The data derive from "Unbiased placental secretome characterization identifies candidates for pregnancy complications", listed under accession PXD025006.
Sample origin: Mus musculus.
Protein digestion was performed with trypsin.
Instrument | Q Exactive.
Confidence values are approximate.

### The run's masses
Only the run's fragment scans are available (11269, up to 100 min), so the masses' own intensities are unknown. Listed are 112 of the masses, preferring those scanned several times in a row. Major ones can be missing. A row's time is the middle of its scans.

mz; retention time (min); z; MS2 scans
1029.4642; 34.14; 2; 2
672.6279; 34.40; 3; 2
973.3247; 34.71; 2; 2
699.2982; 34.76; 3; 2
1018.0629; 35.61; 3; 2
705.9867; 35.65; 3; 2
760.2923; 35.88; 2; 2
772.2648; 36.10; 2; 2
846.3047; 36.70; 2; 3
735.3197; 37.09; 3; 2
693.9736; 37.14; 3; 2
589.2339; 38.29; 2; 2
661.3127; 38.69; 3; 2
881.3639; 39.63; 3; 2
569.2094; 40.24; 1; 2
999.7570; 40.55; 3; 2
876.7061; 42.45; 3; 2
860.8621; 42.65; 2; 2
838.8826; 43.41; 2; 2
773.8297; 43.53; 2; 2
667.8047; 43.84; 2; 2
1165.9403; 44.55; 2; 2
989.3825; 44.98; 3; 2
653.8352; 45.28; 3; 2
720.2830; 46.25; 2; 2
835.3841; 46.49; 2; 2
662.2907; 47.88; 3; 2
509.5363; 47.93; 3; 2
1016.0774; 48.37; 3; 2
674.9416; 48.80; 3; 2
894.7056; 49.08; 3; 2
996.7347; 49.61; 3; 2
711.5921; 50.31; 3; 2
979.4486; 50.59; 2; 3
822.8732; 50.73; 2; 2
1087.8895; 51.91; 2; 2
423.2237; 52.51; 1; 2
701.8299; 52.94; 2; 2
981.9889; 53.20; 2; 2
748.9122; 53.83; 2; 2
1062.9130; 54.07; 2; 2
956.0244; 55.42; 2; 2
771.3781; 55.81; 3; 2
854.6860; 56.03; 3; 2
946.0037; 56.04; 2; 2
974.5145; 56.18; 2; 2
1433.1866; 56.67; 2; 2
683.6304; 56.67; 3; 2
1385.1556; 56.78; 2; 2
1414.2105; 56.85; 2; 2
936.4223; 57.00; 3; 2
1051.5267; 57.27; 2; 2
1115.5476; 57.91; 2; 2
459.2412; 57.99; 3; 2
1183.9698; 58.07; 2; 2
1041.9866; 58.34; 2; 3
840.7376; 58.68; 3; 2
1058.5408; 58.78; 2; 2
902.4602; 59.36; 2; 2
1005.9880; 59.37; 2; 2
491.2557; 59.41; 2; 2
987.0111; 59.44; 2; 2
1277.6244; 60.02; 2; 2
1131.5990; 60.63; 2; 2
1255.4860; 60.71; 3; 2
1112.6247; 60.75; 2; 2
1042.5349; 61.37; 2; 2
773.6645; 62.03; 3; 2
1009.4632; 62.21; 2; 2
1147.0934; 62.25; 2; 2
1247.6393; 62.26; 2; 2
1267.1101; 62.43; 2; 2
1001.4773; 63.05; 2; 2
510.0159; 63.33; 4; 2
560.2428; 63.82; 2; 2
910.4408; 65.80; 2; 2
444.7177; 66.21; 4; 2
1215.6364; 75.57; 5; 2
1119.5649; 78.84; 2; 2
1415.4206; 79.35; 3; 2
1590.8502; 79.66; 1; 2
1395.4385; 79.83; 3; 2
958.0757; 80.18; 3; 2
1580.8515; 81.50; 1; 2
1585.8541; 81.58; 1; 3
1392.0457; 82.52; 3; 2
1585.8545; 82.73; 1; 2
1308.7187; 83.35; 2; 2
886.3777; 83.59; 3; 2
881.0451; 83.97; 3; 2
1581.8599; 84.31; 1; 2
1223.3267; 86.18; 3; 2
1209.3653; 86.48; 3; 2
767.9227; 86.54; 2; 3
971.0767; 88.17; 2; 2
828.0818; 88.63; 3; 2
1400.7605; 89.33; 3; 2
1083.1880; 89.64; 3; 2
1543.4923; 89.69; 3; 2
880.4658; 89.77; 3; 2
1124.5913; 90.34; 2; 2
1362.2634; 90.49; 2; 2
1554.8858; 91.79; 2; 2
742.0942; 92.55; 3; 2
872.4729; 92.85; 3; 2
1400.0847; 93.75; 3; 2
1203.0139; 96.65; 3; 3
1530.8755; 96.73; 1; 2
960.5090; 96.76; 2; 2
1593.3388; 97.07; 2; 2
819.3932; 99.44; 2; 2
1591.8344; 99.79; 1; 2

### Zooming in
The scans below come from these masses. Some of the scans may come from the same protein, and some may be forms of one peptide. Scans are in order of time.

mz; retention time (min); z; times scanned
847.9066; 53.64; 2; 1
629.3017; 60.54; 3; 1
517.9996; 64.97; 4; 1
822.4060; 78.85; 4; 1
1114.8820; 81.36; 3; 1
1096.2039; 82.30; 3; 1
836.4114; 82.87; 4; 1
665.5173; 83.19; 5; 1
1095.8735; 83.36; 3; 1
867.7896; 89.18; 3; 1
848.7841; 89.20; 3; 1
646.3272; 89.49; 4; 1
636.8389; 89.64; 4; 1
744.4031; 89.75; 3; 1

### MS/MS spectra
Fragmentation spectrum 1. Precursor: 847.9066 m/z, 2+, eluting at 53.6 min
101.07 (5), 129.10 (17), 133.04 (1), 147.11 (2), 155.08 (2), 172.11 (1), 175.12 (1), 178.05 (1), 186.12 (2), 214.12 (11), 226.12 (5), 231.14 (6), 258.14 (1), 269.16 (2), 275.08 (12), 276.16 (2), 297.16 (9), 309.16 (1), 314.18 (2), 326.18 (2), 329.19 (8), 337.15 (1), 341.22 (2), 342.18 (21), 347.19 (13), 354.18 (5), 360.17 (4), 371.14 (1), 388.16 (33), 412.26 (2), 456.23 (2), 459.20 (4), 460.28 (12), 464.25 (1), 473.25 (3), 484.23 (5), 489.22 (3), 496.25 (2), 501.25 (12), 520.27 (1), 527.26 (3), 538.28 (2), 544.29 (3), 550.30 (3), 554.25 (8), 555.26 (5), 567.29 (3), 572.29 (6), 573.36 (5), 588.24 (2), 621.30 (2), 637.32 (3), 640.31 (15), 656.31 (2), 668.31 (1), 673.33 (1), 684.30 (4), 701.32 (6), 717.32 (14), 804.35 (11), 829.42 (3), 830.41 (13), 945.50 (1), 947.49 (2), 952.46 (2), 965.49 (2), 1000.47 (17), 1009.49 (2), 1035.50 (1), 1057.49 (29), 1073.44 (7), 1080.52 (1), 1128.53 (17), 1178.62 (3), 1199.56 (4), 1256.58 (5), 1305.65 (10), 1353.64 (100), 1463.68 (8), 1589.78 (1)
Proposed peptide: [Carbamidomethyl]-VGQPGAAGPVSPMC[Carbamidomethyl]PGR
Est. probability: 70%
Peak identities:
1353.64: y14
1057.49: y10
342.18: b3
1128.53: y11
129.10: a1
1000.47: y9
717.32: y6
804.35: y7
214.12: b2
297.16: int. PGAA
1463.68: b15
329.19: y3
101.07: Q immonium
226.12: int. QP
1256.58: y13
354.18: int. QPGA
1199.56: y12
567.29: b6
489.22: y4
496.25: b5
186.12: a2
314.18: a3
155.08: int. PG
621.30: b7-NH3
133.04: C(cam) immonium
175.12: y1

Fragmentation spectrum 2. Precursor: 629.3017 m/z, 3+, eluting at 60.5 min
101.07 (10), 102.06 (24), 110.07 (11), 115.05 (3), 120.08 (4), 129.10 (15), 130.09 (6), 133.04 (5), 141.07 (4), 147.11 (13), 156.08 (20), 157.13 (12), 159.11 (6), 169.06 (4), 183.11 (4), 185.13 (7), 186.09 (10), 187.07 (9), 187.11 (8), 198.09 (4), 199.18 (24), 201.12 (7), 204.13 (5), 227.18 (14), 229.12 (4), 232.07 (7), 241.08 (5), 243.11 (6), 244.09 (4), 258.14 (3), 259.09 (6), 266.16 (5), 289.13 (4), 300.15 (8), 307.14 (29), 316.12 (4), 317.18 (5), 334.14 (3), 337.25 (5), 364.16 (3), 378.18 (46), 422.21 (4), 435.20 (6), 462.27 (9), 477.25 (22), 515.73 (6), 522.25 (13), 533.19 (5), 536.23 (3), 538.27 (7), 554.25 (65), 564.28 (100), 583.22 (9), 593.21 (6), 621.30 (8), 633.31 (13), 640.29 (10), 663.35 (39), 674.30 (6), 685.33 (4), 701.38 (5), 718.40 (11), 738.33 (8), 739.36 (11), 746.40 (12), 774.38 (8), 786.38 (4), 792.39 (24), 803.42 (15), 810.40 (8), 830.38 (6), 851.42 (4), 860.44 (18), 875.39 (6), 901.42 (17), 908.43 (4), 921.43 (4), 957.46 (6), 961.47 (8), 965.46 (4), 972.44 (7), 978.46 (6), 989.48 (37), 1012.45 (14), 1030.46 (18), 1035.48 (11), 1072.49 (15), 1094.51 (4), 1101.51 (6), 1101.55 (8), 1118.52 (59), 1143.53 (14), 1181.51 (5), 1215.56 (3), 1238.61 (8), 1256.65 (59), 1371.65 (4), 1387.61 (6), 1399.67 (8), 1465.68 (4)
Proposed peptide: [Carbamidomethyl]-ANLMHNLGGEEVSVAC[Carbamidomethyl]K
Est. probability: 35%
Competing matches: ANLM[Carbamidomethyl]HNLGGEEVSVAC[Carbamidomethyl]K (20%); ANLMH[Carbamidomethyl]NLGGEEVSVAC[Carbamidomethyl]K (15%)
Peak identities (top candidate):
564.28: y5
378.18: y3
663.35: y6
307.14: y2
792.39: y7
102.06: E immonium
477.25: y4
129.10: y1-H2O
147.11: y1
1035.48: y10
110.07: H immonium
101.07: a1
738.33: b6
1399.67: y13
774.38: y7-H2O
978.46: y9
243.11: b2
130.09: y1-NH3
133.04: C(cam) immonium
965.46: b9
244.09: int. GGE
851.42: b7
316.12: int. GEE
289.13: y2-H2O
908.43: b8
921.43: y8
1094.51: b10
258.14: int. SVA

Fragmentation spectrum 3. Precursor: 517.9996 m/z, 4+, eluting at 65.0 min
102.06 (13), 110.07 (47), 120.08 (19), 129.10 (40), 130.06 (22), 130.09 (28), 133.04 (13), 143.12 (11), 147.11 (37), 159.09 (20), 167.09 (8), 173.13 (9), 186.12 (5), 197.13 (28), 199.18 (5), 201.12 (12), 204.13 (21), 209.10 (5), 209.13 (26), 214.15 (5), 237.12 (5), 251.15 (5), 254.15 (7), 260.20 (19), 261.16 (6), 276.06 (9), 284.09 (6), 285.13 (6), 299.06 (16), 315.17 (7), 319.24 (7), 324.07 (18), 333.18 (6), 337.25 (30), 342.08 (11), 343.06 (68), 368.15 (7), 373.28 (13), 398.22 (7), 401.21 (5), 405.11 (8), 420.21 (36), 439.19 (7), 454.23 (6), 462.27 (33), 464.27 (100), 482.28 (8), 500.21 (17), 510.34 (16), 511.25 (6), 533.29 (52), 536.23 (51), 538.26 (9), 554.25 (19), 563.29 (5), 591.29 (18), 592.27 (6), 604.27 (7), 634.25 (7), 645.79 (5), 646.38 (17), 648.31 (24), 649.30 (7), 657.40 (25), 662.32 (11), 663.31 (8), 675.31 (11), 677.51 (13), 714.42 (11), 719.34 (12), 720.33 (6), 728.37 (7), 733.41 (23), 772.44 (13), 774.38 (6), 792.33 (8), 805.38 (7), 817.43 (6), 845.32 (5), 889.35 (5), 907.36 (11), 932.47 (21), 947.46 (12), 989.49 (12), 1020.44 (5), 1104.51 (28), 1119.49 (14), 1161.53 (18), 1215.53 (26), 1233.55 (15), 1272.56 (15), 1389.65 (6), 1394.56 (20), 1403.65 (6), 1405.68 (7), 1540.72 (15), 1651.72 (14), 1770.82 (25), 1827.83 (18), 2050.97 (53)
Proposed peptide: QLTEHAVEGD[Carbamidomethyl]C[Carbamidomethyl]DFHILK
Est. probability: 55%
Competing matches: [Carbamidomethyl]-QLTEHAVEGDC[Carbamidomethyl]DFHILK (10%); QLTEHAVE[Carbamidomethyl]GDC[Carbamidomethyl]DFHILK (5%)
Peak identities (top candidate):
110.07: H immonium
129.10: y1-H2O
147.11: y1
130.09: y1-NH3
1104.51: y8
657.40: y5
932.47: y7
1394.56: b12-H2O
120.08: F immonium
260.20: y2
591.29: b5-H2O
1161.53: y9
1827.83: y15
510.34: y4
1272.56: y10-H2O
373.28: y3
133.04: C(cam) immonium
102.06: E immonium
772.44: y6
947.46: b9-H2O
662.32: b6-H2O
663.31: b6-NH3
439.19: int. TEHA
398.22: int. FHI
368.15: int. TEH
1389.65: y11
592.27: b5-NH3
454.23: b4-H2O
214.15: a2
645.79: y10++

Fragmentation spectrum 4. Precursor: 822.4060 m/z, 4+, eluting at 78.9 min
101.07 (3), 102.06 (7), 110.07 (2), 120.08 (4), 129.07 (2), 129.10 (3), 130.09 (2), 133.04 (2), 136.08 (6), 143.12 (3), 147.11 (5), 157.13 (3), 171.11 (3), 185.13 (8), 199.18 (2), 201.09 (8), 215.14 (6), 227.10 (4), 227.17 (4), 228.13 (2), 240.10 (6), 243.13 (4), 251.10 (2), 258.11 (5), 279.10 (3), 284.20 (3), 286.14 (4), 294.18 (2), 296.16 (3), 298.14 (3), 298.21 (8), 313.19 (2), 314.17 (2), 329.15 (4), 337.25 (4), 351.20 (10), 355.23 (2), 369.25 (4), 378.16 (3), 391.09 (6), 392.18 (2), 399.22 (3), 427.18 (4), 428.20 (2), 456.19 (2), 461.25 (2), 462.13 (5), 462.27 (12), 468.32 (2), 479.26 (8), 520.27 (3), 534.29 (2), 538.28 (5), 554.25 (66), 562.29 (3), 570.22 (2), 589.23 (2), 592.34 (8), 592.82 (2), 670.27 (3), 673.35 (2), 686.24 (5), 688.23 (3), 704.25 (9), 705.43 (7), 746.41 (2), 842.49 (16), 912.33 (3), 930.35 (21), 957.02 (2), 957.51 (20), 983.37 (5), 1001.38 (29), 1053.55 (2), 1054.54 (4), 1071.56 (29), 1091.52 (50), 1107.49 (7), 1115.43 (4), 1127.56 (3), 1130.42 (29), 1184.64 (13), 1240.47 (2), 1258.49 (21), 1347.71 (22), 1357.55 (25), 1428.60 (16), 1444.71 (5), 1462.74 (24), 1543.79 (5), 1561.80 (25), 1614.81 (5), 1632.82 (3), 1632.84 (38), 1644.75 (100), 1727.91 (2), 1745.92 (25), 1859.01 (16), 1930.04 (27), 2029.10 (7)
Proposed peptide: ELAC[Carbamidomethyl]DDPEAEQVALLAVDYLNN[Deamidated]HLLQGFK
Est. probability: 95%
Peak identities:
1632.84: y14
1130.42: b10
1071.56: y9
1001.38: b9
1930.04: y17
1745.92: y15
1357.55: b12
1561.80: y13
1462.74: y12
1347.71: y11
1258.49: b11
930.35: b8
957.51: y8
842.49: y7
1428.60: b13
1859.01: y16
1184.64: y10
351.20: y3
704.25: b6
479.26: y4
592.34: y5
201.09: int. EA
298.21: int. ALL
185.13: int. LA
2029.10: y18
102.06: a1
705.43: y6
136.08: Y immonium
215.14: a2
391.09: int. C[Carbamidomethyl]DD
240.10: int. EQ-H2O
1614.81: y14-H2O
1543.79: y13-H2O
686.24: b6-H2O
1444.71: y12-H2O
462.13: int. AC[Carbamidomethyl]DD
983.37: b9-H2O
258.11: int. EQ
147.11: y1
286.14: int. AVD
329.15: int. AEQ
243.13: b2
369.25: int. ALLA
227.10: int. PE
1054.54: y9-NH3
120.08: F immonium
427.18: int. PEAE
227.17: int. LL
171.11: int. VA
129.10: y1-H2O
296.16: b3-H2O
279.10: int. DY
157.13: int. LA-CO
284.20: int. VAL
399.22: int. LAVD
143.12: int. VA-CO
298.14: int. PEA
378.16: int. VDY
912.33: b8-H2O
199.18: int. LL-CO
110.07: H immonium
592.82: y10++
251.10: int. DY-CO
1240.47: b11-H2O
589.23: b5
294.18: y2
392.18: int. DYL
1727.91: y15-H2O
355.23: int. LLQ
314.17: b3
130.09: y1-NH3
228.13: int. QV
133.04: C(cam) immonium
456.19: b4-H2O
957.02: y17-NH3++
461.25: y4-H2O

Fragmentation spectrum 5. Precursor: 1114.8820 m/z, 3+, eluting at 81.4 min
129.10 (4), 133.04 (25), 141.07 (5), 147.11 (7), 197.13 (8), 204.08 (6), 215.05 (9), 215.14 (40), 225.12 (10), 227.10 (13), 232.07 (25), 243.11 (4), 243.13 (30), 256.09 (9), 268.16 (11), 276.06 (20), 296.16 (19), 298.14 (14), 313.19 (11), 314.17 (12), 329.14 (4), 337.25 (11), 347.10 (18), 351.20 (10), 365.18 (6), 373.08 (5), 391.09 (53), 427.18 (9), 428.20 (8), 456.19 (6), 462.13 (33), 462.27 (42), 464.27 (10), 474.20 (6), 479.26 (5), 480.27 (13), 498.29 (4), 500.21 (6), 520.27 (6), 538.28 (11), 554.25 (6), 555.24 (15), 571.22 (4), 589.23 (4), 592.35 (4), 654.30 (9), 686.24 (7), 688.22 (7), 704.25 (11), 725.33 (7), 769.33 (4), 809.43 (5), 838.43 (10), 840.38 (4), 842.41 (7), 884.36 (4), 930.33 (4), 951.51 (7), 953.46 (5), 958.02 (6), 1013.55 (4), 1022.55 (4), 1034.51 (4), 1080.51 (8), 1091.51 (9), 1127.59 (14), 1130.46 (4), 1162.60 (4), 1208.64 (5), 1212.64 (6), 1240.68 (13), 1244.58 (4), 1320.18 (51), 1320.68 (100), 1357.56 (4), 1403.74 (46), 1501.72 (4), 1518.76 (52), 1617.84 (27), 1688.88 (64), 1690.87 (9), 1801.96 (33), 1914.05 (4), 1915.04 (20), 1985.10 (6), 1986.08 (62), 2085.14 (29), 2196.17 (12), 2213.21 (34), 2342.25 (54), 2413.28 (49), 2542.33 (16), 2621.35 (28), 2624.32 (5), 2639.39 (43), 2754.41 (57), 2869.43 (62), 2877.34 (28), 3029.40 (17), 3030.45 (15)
Relative to scan 4, the neutral mass is about 56.03 Da heavier. The peaks in common include that scan's b3, b5, b6, b12, y1, y3, y4 and y5. Shifted by that mass: scan 4's y8 to 1013.55, y9 to 1127.59, y10 to 1240.68, y11 to 1403.74, y12 to 1518.76.
Proposed peptide: ELAC[Carbamidomethyl]DDPEAEQVALLAVDYLNNH[Carbamidomethyl]LLQGFK
Est. probability: 70%
Peak identities:
1688.88: y14
1986.08: y17
2869.43: y25
2754.41: y24
2342.25: y20
391.09: int. C[Carbamidomethyl]DD
1518.76: y12
2413.28: y21
1403.74: y11
2639.39: y23
215.14: a2
2213.21: y19
1801.96: y15
462.13: int. AC[Carbamidomethyl]DD
243.13: b2
2085.14: y18
2621.35: y23-H2O
1617.84: y13
133.04: C(cam) immonium
232.07: int. AC[Carbamidomethyl]
276.06: int. C[Carbamidomethyl]D
1915.04: y16
296.16: b3-H2O
347.10: int. AC[Carbamidomethyl]D
2542.33: y22
555.24: int. PEAEQ
1127.59: y9
298.14: int. PEA
1240.68: y10
227.10: int. PE
2196.17: y19-NH3
314.17: b3
704.25: b6
351.20: y3
225.12: b2-H2O
427.18: int. PEAE
686.24: b6-H2O
147.11: y1
204.08: int. AC[Carbamidomethyl]-CO
958.02: y16++
456.19: b4-H2O
474.20: b4
479.26: y4
809.43: y13++
329.14: int. AEQ
589.23: b5
571.22: b5-H2O
1013.55: y8
1357.56: b12
129.10: y1-H2O
592.35: y5

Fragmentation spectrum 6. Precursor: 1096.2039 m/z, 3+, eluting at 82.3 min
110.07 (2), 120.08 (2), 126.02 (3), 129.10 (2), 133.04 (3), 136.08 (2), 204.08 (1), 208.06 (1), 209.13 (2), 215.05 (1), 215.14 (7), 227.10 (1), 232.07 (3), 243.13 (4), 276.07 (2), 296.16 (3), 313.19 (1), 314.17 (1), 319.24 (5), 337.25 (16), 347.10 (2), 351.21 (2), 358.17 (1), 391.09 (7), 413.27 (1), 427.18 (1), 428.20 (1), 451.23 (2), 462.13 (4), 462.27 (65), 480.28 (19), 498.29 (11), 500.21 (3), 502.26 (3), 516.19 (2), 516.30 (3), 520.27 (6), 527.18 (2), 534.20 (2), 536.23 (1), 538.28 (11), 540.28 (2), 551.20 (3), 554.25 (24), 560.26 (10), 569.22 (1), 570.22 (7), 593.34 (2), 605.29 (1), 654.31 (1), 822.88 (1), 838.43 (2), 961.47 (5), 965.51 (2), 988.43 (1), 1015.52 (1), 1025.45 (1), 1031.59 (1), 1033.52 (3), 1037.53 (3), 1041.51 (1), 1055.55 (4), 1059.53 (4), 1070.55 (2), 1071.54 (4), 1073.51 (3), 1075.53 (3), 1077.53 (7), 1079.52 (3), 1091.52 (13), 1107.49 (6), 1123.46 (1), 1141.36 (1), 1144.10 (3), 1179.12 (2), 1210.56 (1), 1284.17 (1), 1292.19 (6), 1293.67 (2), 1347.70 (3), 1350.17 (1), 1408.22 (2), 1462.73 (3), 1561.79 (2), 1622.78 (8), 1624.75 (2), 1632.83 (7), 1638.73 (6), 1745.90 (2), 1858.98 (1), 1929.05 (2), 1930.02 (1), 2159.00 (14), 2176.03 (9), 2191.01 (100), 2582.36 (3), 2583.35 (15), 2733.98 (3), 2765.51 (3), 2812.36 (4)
Proposed peptide: ELAC[Carbamidomethyl]DDPEAEQVALLAVDYLNNHLLQ[Deamidated]GFK
Est. probability: 30%
Competing matches: ELAC[Carbamidomethyl]DDPEAEQVALLAVDYLN[Deamidated]NHLLQGFK (30%); ELAC[Carbamidomethyl]DDPEAEQVALLAVDYLNN[Deamidated]HLLQGFK (30%)
Peak identities (top candidate):
2583.35: y23
215.14: a2
1632.83: y14
1292.19: y23++
243.13: b2
133.04: C(cam) immonium
1462.73: y12
296.16: b3-H2O
1347.70: y11
120.08: F immonium
1561.79: y13
129.10: y1-H2O
136.08: Y immonium
1745.90: y15
110.07: H immonium
965.51: y17++
1179.12: y21++
351.21: y3
593.34: y5
314.17: b3
1930.02: y17
1858.98: y16

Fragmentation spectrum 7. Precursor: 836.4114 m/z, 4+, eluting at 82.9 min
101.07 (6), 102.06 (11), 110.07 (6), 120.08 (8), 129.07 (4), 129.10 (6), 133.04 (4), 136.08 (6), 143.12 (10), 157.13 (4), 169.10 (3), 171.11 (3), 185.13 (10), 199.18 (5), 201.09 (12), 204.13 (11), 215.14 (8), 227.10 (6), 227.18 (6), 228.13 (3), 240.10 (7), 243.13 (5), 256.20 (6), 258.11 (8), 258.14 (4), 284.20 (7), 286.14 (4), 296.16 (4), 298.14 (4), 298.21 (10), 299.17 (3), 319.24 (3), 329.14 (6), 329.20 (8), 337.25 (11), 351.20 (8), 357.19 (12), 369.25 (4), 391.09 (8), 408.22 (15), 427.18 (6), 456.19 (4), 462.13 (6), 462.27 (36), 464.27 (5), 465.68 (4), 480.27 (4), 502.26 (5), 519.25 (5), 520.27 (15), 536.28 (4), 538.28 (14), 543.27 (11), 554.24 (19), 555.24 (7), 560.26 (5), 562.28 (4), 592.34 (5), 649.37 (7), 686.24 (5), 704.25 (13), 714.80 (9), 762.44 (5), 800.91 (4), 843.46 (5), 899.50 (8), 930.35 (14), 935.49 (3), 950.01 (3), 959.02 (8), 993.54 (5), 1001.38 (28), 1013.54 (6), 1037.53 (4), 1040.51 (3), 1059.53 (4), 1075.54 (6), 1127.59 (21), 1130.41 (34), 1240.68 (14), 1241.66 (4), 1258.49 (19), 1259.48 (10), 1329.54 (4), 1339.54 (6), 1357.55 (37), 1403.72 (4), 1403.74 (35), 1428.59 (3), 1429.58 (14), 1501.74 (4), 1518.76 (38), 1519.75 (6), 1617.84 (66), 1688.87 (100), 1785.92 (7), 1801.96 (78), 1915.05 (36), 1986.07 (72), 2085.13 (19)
Proposed peptide: no confident match

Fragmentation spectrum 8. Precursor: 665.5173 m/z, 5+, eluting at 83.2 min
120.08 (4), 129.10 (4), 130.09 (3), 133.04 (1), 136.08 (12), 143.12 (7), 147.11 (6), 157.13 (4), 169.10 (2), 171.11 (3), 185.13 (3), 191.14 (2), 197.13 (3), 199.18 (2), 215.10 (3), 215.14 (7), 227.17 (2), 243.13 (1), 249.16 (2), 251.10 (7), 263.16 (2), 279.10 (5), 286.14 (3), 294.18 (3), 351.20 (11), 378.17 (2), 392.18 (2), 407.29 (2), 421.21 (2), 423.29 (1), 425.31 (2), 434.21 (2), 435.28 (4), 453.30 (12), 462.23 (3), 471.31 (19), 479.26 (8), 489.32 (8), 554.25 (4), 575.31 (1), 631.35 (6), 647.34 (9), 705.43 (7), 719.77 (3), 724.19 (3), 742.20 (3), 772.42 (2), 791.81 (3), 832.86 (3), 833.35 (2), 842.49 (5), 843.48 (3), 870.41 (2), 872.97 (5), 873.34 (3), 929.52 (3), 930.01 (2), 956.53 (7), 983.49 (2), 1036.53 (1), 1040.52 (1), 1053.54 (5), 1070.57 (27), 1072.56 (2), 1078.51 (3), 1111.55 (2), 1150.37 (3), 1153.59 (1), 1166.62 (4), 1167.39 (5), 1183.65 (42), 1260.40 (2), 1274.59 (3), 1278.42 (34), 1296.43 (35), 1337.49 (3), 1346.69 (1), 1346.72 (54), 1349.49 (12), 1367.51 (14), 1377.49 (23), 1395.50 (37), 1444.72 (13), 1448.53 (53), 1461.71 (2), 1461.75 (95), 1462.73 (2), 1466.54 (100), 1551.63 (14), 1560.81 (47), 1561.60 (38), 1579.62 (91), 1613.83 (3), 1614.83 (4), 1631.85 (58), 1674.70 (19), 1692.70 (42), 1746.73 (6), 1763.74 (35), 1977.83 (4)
Relative to scan 4, the neutral mass is about 36.96 Da heavier. Recurring here: that scan's b2, y1, y2, y3, y4, y6 and y7.
Proposed peptide: ELAC[Carbamidomethyl]DDPEAEQVALLAVDYLNNHLLQGFK with a calcium ion in place of two protons (+37.947 Da) (unlocalised)
Est. probability: 90%
Peak identities:
1466.54: b13
1461.75: y12
1579.62: b14
1631.85: y14
1346.72: y11
1448.53: b13-H2O
1560.81: y13
1692.70: b15
1183.65: y10
1561.60: b14-H2O
1395.50: b12
1763.74: b16
1296.43: b11
1278.42: b11-H2O
1070.57: y9
1377.49: b12-H2O
1674.70: b15-H2O
1367.51: a12
1551.63: a14
1444.72: y12-NH3
136.08: Y immonium
351.20: y3
479.26: y4
143.12: int. VA-CO
705.43: y6
251.10: int. DY-CO
215.14: a2
956.53: y8
1746.73: b16-NH3
147.11: y1
279.10: int. DY
842.49: y7
872.97: y15++
1053.54: y9-NH3
129.10: y1-H2O
120.08: F immonium
1977.83: b18
157.13: int. LA-CO
1614.83: y14-NH3
1166.62: y10-NH3
1150.37: b10-H2O
286.14: int. AVD
130.09: y1-NH3
742.20: b6
171.11: int. VA
215.10: int. VD
724.19: b6-H2O
185.13: int. LA
929.52: y16++
294.18: y2
462.23: y4-NH3
378.17: int. VDY
199.18: int. LL-CO
227.17: int. LL
392.18: int. DYL
243.13: b2
133.04: C(cam) immonium

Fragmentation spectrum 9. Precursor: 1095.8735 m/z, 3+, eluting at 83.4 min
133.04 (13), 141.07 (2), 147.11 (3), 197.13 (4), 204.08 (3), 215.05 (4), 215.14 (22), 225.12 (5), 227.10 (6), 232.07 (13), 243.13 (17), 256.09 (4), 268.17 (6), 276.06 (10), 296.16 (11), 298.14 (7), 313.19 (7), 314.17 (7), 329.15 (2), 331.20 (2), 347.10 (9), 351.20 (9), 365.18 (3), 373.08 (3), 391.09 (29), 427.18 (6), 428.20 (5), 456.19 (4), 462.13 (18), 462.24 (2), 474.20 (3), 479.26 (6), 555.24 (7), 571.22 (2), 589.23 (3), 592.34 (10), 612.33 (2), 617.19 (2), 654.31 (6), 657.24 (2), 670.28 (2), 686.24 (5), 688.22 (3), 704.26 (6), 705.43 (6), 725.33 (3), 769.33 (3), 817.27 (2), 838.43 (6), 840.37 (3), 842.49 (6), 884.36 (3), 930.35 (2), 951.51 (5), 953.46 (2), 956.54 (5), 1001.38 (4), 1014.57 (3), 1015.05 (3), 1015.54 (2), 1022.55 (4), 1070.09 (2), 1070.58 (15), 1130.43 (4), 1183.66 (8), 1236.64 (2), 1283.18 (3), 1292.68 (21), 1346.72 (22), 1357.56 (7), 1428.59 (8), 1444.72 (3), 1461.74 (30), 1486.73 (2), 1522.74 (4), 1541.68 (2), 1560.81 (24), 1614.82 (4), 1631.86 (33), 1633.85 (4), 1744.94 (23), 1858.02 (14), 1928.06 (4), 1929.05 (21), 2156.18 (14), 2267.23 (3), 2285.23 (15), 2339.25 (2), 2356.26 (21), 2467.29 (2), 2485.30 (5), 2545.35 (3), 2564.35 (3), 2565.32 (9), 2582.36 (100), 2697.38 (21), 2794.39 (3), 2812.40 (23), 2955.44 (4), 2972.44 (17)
Against scan 4, this peptide measures about 1.00 Da lighter. Recurring here: that scan's b12, b13, y1, y3, y4, y5, y6 and y7. Moved by the same mass: scan 4's y9 to 1070.58, y10 to 1183.66, y11 to 1346.72, y12 to 1461.74, y13 to 1560.81.
Proposed peptide: ELAC[Carbamidomethyl]DDPEAEQVALLAVDYLNNHLLQGFK
Est. probability: 99%
Peak identities:
2582.36: y23
1631.86: y14
1461.74: y12
391.09: int. C[Carbamidomethyl]DD
1560.81: y13
1744.94: y15
2812.40: y25
215.14: a2
1346.72: y11
2697.38: y24
1929.05: y17
2356.26: y21
462.13: int. AC[Carbamidomethyl]DD
243.13: b2
2972.44: y26
1070.58: y9
2285.23: y20
2156.18: y19
1858.02: y16
232.07: int. AC[Carbamidomethyl]
133.04: C(cam) immonium
296.16: b3-H2O
592.34: y5
276.06: int. C[Carbamidomethyl]D
347.10: int. AC[Carbamidomethyl]D
351.20: y3
2565.32: y23-NH3
1183.66: y10
1428.59: b13
314.17: b3
555.24: int. PEAEQ
298.14: int. PEA
1357.56: b12
654.31: int. PEAEQV
704.26: b6
227.10: int. PE
427.18: int. PEAE
479.26: y4
705.43: y6
842.49: y7
956.54: y8
225.12: b2-H2O
686.24: b6-H2O
2485.30: y22
1614.82: y14-NH3
2955.44: y26-NH3
456.19: b4-H2O
1130.43: b10
1001.38: b9
2267.23: y20-H2O
204.08: int. AC[Carbamidomethyl]-CO
2564.35: y23-H2O
1283.18: y23-NH3++
1014.57: y18++
1444.72: y12-NH3
474.20: b4
147.11: y1
2794.39: y25-H2O
589.23: b5
571.22: b5-H2O
329.15: int. AEQ
1070.09: y19-NH3++
1541.68: b14
1486.73: y26++
462.24: y4-NH3
930.35: b8
2339.25: y21-NH3
2467.29: y22-H2O

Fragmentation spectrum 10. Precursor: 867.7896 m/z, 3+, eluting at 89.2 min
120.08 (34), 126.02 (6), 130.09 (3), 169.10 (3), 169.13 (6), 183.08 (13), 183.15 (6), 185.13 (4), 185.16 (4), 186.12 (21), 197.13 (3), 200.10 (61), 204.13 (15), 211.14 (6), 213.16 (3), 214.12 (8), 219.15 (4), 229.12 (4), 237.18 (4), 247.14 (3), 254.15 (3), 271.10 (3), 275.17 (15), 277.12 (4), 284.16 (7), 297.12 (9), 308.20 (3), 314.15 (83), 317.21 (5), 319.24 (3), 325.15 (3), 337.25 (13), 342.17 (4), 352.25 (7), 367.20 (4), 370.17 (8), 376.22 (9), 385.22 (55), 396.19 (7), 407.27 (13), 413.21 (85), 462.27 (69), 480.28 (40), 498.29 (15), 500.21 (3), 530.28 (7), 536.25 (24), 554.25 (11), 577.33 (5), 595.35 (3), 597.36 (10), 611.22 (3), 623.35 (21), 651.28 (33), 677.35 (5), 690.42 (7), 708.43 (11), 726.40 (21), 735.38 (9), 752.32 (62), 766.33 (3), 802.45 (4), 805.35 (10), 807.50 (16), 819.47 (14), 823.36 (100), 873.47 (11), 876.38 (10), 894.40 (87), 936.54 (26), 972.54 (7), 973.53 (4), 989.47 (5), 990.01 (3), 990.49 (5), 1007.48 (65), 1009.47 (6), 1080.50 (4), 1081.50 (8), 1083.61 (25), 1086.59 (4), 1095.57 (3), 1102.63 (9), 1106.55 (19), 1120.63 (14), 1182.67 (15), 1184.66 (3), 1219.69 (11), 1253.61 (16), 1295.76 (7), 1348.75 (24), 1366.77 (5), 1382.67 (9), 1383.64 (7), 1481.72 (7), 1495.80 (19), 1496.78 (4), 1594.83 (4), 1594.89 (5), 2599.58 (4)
Proposed peptide: not identified

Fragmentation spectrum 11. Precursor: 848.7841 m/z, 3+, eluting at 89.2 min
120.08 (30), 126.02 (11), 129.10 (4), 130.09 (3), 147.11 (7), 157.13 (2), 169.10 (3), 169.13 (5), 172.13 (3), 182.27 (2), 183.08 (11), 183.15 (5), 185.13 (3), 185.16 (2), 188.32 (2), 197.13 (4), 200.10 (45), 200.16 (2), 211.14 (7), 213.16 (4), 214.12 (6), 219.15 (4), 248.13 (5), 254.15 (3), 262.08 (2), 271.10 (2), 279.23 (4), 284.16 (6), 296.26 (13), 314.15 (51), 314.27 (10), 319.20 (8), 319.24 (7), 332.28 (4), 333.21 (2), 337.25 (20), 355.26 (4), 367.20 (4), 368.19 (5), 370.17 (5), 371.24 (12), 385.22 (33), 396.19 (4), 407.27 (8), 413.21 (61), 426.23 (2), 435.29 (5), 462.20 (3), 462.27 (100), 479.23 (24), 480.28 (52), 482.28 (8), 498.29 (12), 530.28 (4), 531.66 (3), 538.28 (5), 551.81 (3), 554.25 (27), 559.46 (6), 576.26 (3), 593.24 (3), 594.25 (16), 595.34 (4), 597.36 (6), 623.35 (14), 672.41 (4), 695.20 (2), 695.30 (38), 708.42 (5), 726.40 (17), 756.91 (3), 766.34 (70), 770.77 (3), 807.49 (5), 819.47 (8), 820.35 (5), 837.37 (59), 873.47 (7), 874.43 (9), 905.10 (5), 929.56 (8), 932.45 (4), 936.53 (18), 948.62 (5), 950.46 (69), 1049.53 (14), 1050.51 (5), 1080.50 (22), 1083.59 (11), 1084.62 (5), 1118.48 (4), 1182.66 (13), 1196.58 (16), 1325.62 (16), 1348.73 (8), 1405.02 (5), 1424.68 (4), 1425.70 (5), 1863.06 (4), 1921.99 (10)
Proposed peptide: AQNVPLPVSTLVEFVIAATDC[Carbamidomethyl]TAK
Est. probability: 99%
Peak identities:
766.34: y7
950.46: y9
413.21: b4
837.37: y8
314.15: b3
200.10: b2
695.30: y6
385.22: a4
120.08: F immonium
479.23: y4
594.25: y5
1196.58: y11
1325.62: y12
1049.53: y10
623.35: b6
498.29: int. PVSTL
183.08: b2-NH3
1921.99: y18
319.20: y3
819.47: b8
407.27: int. VPLP
1348.73: b13
211.14: int. PL
147.11: y1
214.12: int. NV
284.16: int. PVS
597.36: int. PVSTLV
183.15: int. PL-CO
169.13: int. VP-CO
820.35: y8-NH3
396.19: b4-NH3
213.16: int. LV
595.34: int. PLPVST
129.10: y1-H2O
197.13: int. VP
932.45: y9-H2O
130.09: y1-NH3
462.20: y4-NH3
185.13: int. IA
185.16: int. LV-CO
262.08: int. C[Carbamidomethyl]T
157.13: int. IA-CO

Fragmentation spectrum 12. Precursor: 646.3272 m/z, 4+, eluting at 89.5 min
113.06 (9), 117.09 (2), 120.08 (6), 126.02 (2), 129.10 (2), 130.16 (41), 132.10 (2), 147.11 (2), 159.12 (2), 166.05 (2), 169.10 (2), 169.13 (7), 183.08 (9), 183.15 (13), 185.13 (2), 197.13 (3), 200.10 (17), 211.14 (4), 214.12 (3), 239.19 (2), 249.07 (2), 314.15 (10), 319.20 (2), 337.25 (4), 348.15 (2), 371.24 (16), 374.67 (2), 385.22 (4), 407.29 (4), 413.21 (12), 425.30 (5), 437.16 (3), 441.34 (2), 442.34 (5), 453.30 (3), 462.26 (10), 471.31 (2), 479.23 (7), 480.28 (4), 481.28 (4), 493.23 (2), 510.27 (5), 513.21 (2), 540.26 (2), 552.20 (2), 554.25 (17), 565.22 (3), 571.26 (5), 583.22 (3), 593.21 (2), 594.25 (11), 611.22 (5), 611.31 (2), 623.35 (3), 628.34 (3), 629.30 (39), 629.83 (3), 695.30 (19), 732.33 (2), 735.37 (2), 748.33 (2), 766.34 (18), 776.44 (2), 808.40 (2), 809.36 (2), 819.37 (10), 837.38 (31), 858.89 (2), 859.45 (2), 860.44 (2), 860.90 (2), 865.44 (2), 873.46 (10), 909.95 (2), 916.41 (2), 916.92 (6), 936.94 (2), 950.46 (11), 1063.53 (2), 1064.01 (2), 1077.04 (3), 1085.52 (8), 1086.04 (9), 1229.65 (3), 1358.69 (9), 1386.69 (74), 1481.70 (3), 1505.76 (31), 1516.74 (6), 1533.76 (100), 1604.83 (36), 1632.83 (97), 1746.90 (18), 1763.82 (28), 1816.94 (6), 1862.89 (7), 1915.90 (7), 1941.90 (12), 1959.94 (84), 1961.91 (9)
Relative to scan 11, this peptide measures about 37.95 Da heavier. Recurring here: that scan's y1, y3, y4, y5, y6, y7, y8 and y9. Moved by the same mass: that scan's b13 to 1386.69, y18 to 1959.94.
Proposed peptide: AQNVPLPVSTLVEFVIAATDC[Carbamidomethyl]TAK + a calcium ion in place of two protons (+37.947 Da) (site open)
Est. probability: 90%
Peak identities:
1533.76: b14
1632.83: b15
1959.94: y18
1386.69: b13
1604.83: a15
1505.76: a14
837.38: y8
1763.82: y16
695.30: y6
766.34: y7
200.10: b2
183.15: int. PL-CO
413.21: b4
950.46: y9
594.25: y5
819.37: y8-H2O
314.15: b3
1358.69: a13
183.08: b2-NH3
1862.89: y17
479.23: y4
169.13: int. VP-CO
1516.74: b14-NH3
1816.94: b17
120.08: F immonium
510.27: b5
211.14: int. PL
385.22: a4
214.12: int. NV
197.13: int. VP
623.35: b6
348.15: y6++
129.10: y1-H2O
185.13: int. IA
748.33: y7-H2O
374.67: y7-H2O++
147.11: y1
319.20: y3

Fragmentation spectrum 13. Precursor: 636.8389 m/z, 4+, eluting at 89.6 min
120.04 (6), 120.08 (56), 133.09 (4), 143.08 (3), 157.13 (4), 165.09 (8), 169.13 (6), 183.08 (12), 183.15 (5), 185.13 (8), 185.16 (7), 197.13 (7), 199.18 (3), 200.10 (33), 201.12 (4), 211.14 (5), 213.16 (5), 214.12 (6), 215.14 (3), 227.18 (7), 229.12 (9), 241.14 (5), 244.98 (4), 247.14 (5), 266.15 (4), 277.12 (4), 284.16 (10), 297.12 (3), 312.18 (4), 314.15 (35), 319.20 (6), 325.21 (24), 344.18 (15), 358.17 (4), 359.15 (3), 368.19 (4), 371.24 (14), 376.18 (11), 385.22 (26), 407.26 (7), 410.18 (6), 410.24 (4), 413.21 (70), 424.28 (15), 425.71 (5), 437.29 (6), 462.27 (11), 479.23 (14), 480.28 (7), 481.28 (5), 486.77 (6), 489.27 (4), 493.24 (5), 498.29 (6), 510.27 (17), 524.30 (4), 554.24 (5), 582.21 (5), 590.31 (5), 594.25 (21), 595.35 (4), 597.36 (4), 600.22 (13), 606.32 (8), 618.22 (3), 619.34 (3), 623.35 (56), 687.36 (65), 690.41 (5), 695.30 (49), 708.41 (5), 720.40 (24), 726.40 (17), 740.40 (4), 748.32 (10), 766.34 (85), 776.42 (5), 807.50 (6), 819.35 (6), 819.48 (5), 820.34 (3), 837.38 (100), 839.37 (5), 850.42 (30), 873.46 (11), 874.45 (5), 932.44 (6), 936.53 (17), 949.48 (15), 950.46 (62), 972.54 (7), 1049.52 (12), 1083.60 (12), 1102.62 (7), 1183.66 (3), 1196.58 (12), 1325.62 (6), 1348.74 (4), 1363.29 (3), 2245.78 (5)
Same neutral mass as scan 11, at another charge and at about the same time. The peaks in common include that scan's y4, y5, y6, y7, y8, y9, y10 and y11.
Proposed peptide: AQNVPLPVSTLVEFVIAATDC[Carbamidomethyl]TAK
Est. probability: 99%
Peak identities:
837.38: y8
766.34: y7
413.21: b4
950.46: y9
623.35: b6
120.08: F immonium
695.30: y6
314.15: b3
200.10: b2
385.22: a4
720.40: b7
594.25: y5
510.27: b5
479.23: y4
183.08: b2-NH3
1196.58: y11
1049.52: y10
376.18: int. VEF
284.16: int. PVS
748.32: y7-H2O
229.12: int. VE
185.13: int. IA
606.32: b6-NH3
185.16: int. LV-CO
197.13: int. VP
407.26: int. VPLP
1102.62: b11-H2O
169.13: int. VP-CO
932.44: y9-H2O
319.20: y3
214.12: int. NV
410.18: y8-H2O++
498.29: int. PVSTL
493.24: b5-NH3
211.14: int. PL
183.15: int. PL-CO
213.16: int. LV
247.14: int. FV
266.15: int. PVS-H2O
597.36: int. PVSTLV
157.13: int. IA-CO
277.12: int. EF
489.27: int. LVEF
358.17: int. VEF-H2O
1348.74: b13
201.12: y2-NH3
215.14: int. TL
297.12: b3-NH3
143.08: int. AA
359.15: int. AATD
820.34: y8-NH3

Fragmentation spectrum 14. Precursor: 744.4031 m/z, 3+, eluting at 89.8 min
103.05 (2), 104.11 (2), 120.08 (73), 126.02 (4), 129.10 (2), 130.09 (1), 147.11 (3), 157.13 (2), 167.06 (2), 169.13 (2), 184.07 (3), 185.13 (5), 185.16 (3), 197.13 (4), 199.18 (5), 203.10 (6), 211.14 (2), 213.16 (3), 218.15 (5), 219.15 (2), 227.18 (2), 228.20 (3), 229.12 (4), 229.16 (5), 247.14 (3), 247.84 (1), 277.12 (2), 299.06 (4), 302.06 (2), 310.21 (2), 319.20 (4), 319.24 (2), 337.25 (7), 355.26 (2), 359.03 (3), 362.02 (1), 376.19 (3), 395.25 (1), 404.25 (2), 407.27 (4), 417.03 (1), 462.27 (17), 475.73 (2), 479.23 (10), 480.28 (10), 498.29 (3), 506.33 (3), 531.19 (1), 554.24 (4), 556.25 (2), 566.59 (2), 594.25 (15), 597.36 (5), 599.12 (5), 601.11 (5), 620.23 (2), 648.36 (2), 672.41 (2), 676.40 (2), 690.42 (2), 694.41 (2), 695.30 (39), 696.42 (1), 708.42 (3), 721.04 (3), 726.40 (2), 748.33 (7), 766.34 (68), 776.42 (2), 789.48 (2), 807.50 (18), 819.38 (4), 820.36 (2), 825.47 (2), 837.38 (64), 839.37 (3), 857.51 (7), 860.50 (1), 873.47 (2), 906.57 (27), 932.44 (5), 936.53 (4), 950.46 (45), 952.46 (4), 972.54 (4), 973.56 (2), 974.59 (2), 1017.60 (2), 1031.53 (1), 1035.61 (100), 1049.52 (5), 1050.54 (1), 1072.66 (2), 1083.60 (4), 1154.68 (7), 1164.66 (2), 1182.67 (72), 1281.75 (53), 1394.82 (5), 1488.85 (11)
Against scan 13, the neutral mass is about 313.14 Da lighter. Recurring here: scan 13's y3, y4, y5, y6, y7, y8, y9 and y10. Moved by the same mass: scan 13's b5 to 197.13 (b2 here), b6 to 310.21 (b3 here), b7 to 407.27 (b4 here), b13 to 1035.61 (b10 here).
Proposed peptide: VPLPVSTLVEFVIAATDC[Carbamidomethyl]TAK
Est. probability: 99%
Peak identities:
1035.61: b10
120.08: F immonium
1182.67: b11
766.34: y7
837.38: y8
1281.75: b12
950.46: y9
695.30: y6
906.57: b9
807.50: b8
594.25: y5
479.23: y4
1154.68: a11
748.33: y7-H2O
932.44: y9-H2O
1394.82: b13
185.13: int. IA
597.36: int. PVSTLV
1049.52: y10
218.15: y2
819.38: y8-H2O
229.12: int. VE
319.20: y3
197.13: b2
407.27: b4
185.16: int. LV-CO
247.14: int. FV
498.29: int. PVSTL
147.11: y1
376.19: int. VEF
213.16: int. LV
506.33: b5
310.21: b3
157.13: int. IA-CO
694.41: b7
219.15: int. FV-CO
129.10: y1-H2O
211.14: int. PL
1017.60: b10-H2O
277.12: int. EF
789.48: b8-H2O
169.13: a2
1164.66: b11-H2O
676.40: b7-H2O
475.73: y9++
130.09: y1-NH3

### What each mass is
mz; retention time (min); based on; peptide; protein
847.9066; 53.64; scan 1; [Carbamidomethyl]-VGQPGAAGPVSPMC[Carbamidomethyl]PGR (uncertain); Ahsg, if the peptide is right
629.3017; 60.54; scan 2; [Carbamidomethyl]-ANLMHNLGGEEVSVAC[Carbamidomethyl]K (only a guess); Ahsg, if the peptide is right
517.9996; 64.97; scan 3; QLTEHAVEGD[Carbamidomethyl]C[Carbamidomethyl]DFHILK (uncertain); Ahsg, if the peptide is right
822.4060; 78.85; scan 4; ELAC[Carbamidomethyl]DDPEAEQVALLAVDYLNN[Deamidated]HLLQGFK; Ahsg
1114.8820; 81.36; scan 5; ELAC[Carbamidomethyl]DDPEAEQVALLAVDYLNNH[Carbamidomethyl]LLQGFK (uncertain); Ahsg, if the peptide is right
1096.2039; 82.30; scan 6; ELAC[Carbamidomethyl]DDPEAEQVALLAVDYLNNHLLQ[Deamidated]GFK (site uncertain); Ahsg
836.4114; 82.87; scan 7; not assigned; -
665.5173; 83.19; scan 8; ELAC[Carbamidomethyl]DDPEAEQVALLAVDYLNNHLLQGFK + a calcium ion in place of two protons (+37.947 Da) (site open); Ahsg
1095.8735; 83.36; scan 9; ELAC[Carbamidomethyl]DDPEAEQVALLAVDYLNNHLLQGFK; Ahsg
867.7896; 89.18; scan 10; not assigned; -
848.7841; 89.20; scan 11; AQNVPLPVSTLVEFVIAATDC[Carbamidomethyl]TAK; Ahsg
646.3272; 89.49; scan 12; AQNVPLPVSTLVEFVIAATDC[Carbamidomethyl]TAK and a calcium ion in place of two protons (+37.947 Da), position not fixed by the fragments; Ahsg
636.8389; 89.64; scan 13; AQNVPLPVSTLVEFVIAATDC[Carbamidomethyl]TAK; Ahsg
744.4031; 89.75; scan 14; VPLPVSTLVEFVIAATDC[Carbamidomethyl]TAK; Ahsg

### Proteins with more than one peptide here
- Scans 4, 6, 8, 9, 11, 12, 13 and 14: 3 peptides of Alpha-2-HS-glycoprotein (Ahsg, P29699). These scans cover residues 29-57 and 188-211 of its 345 residues. Scans 1, 2, 3 and 5 may belong here too.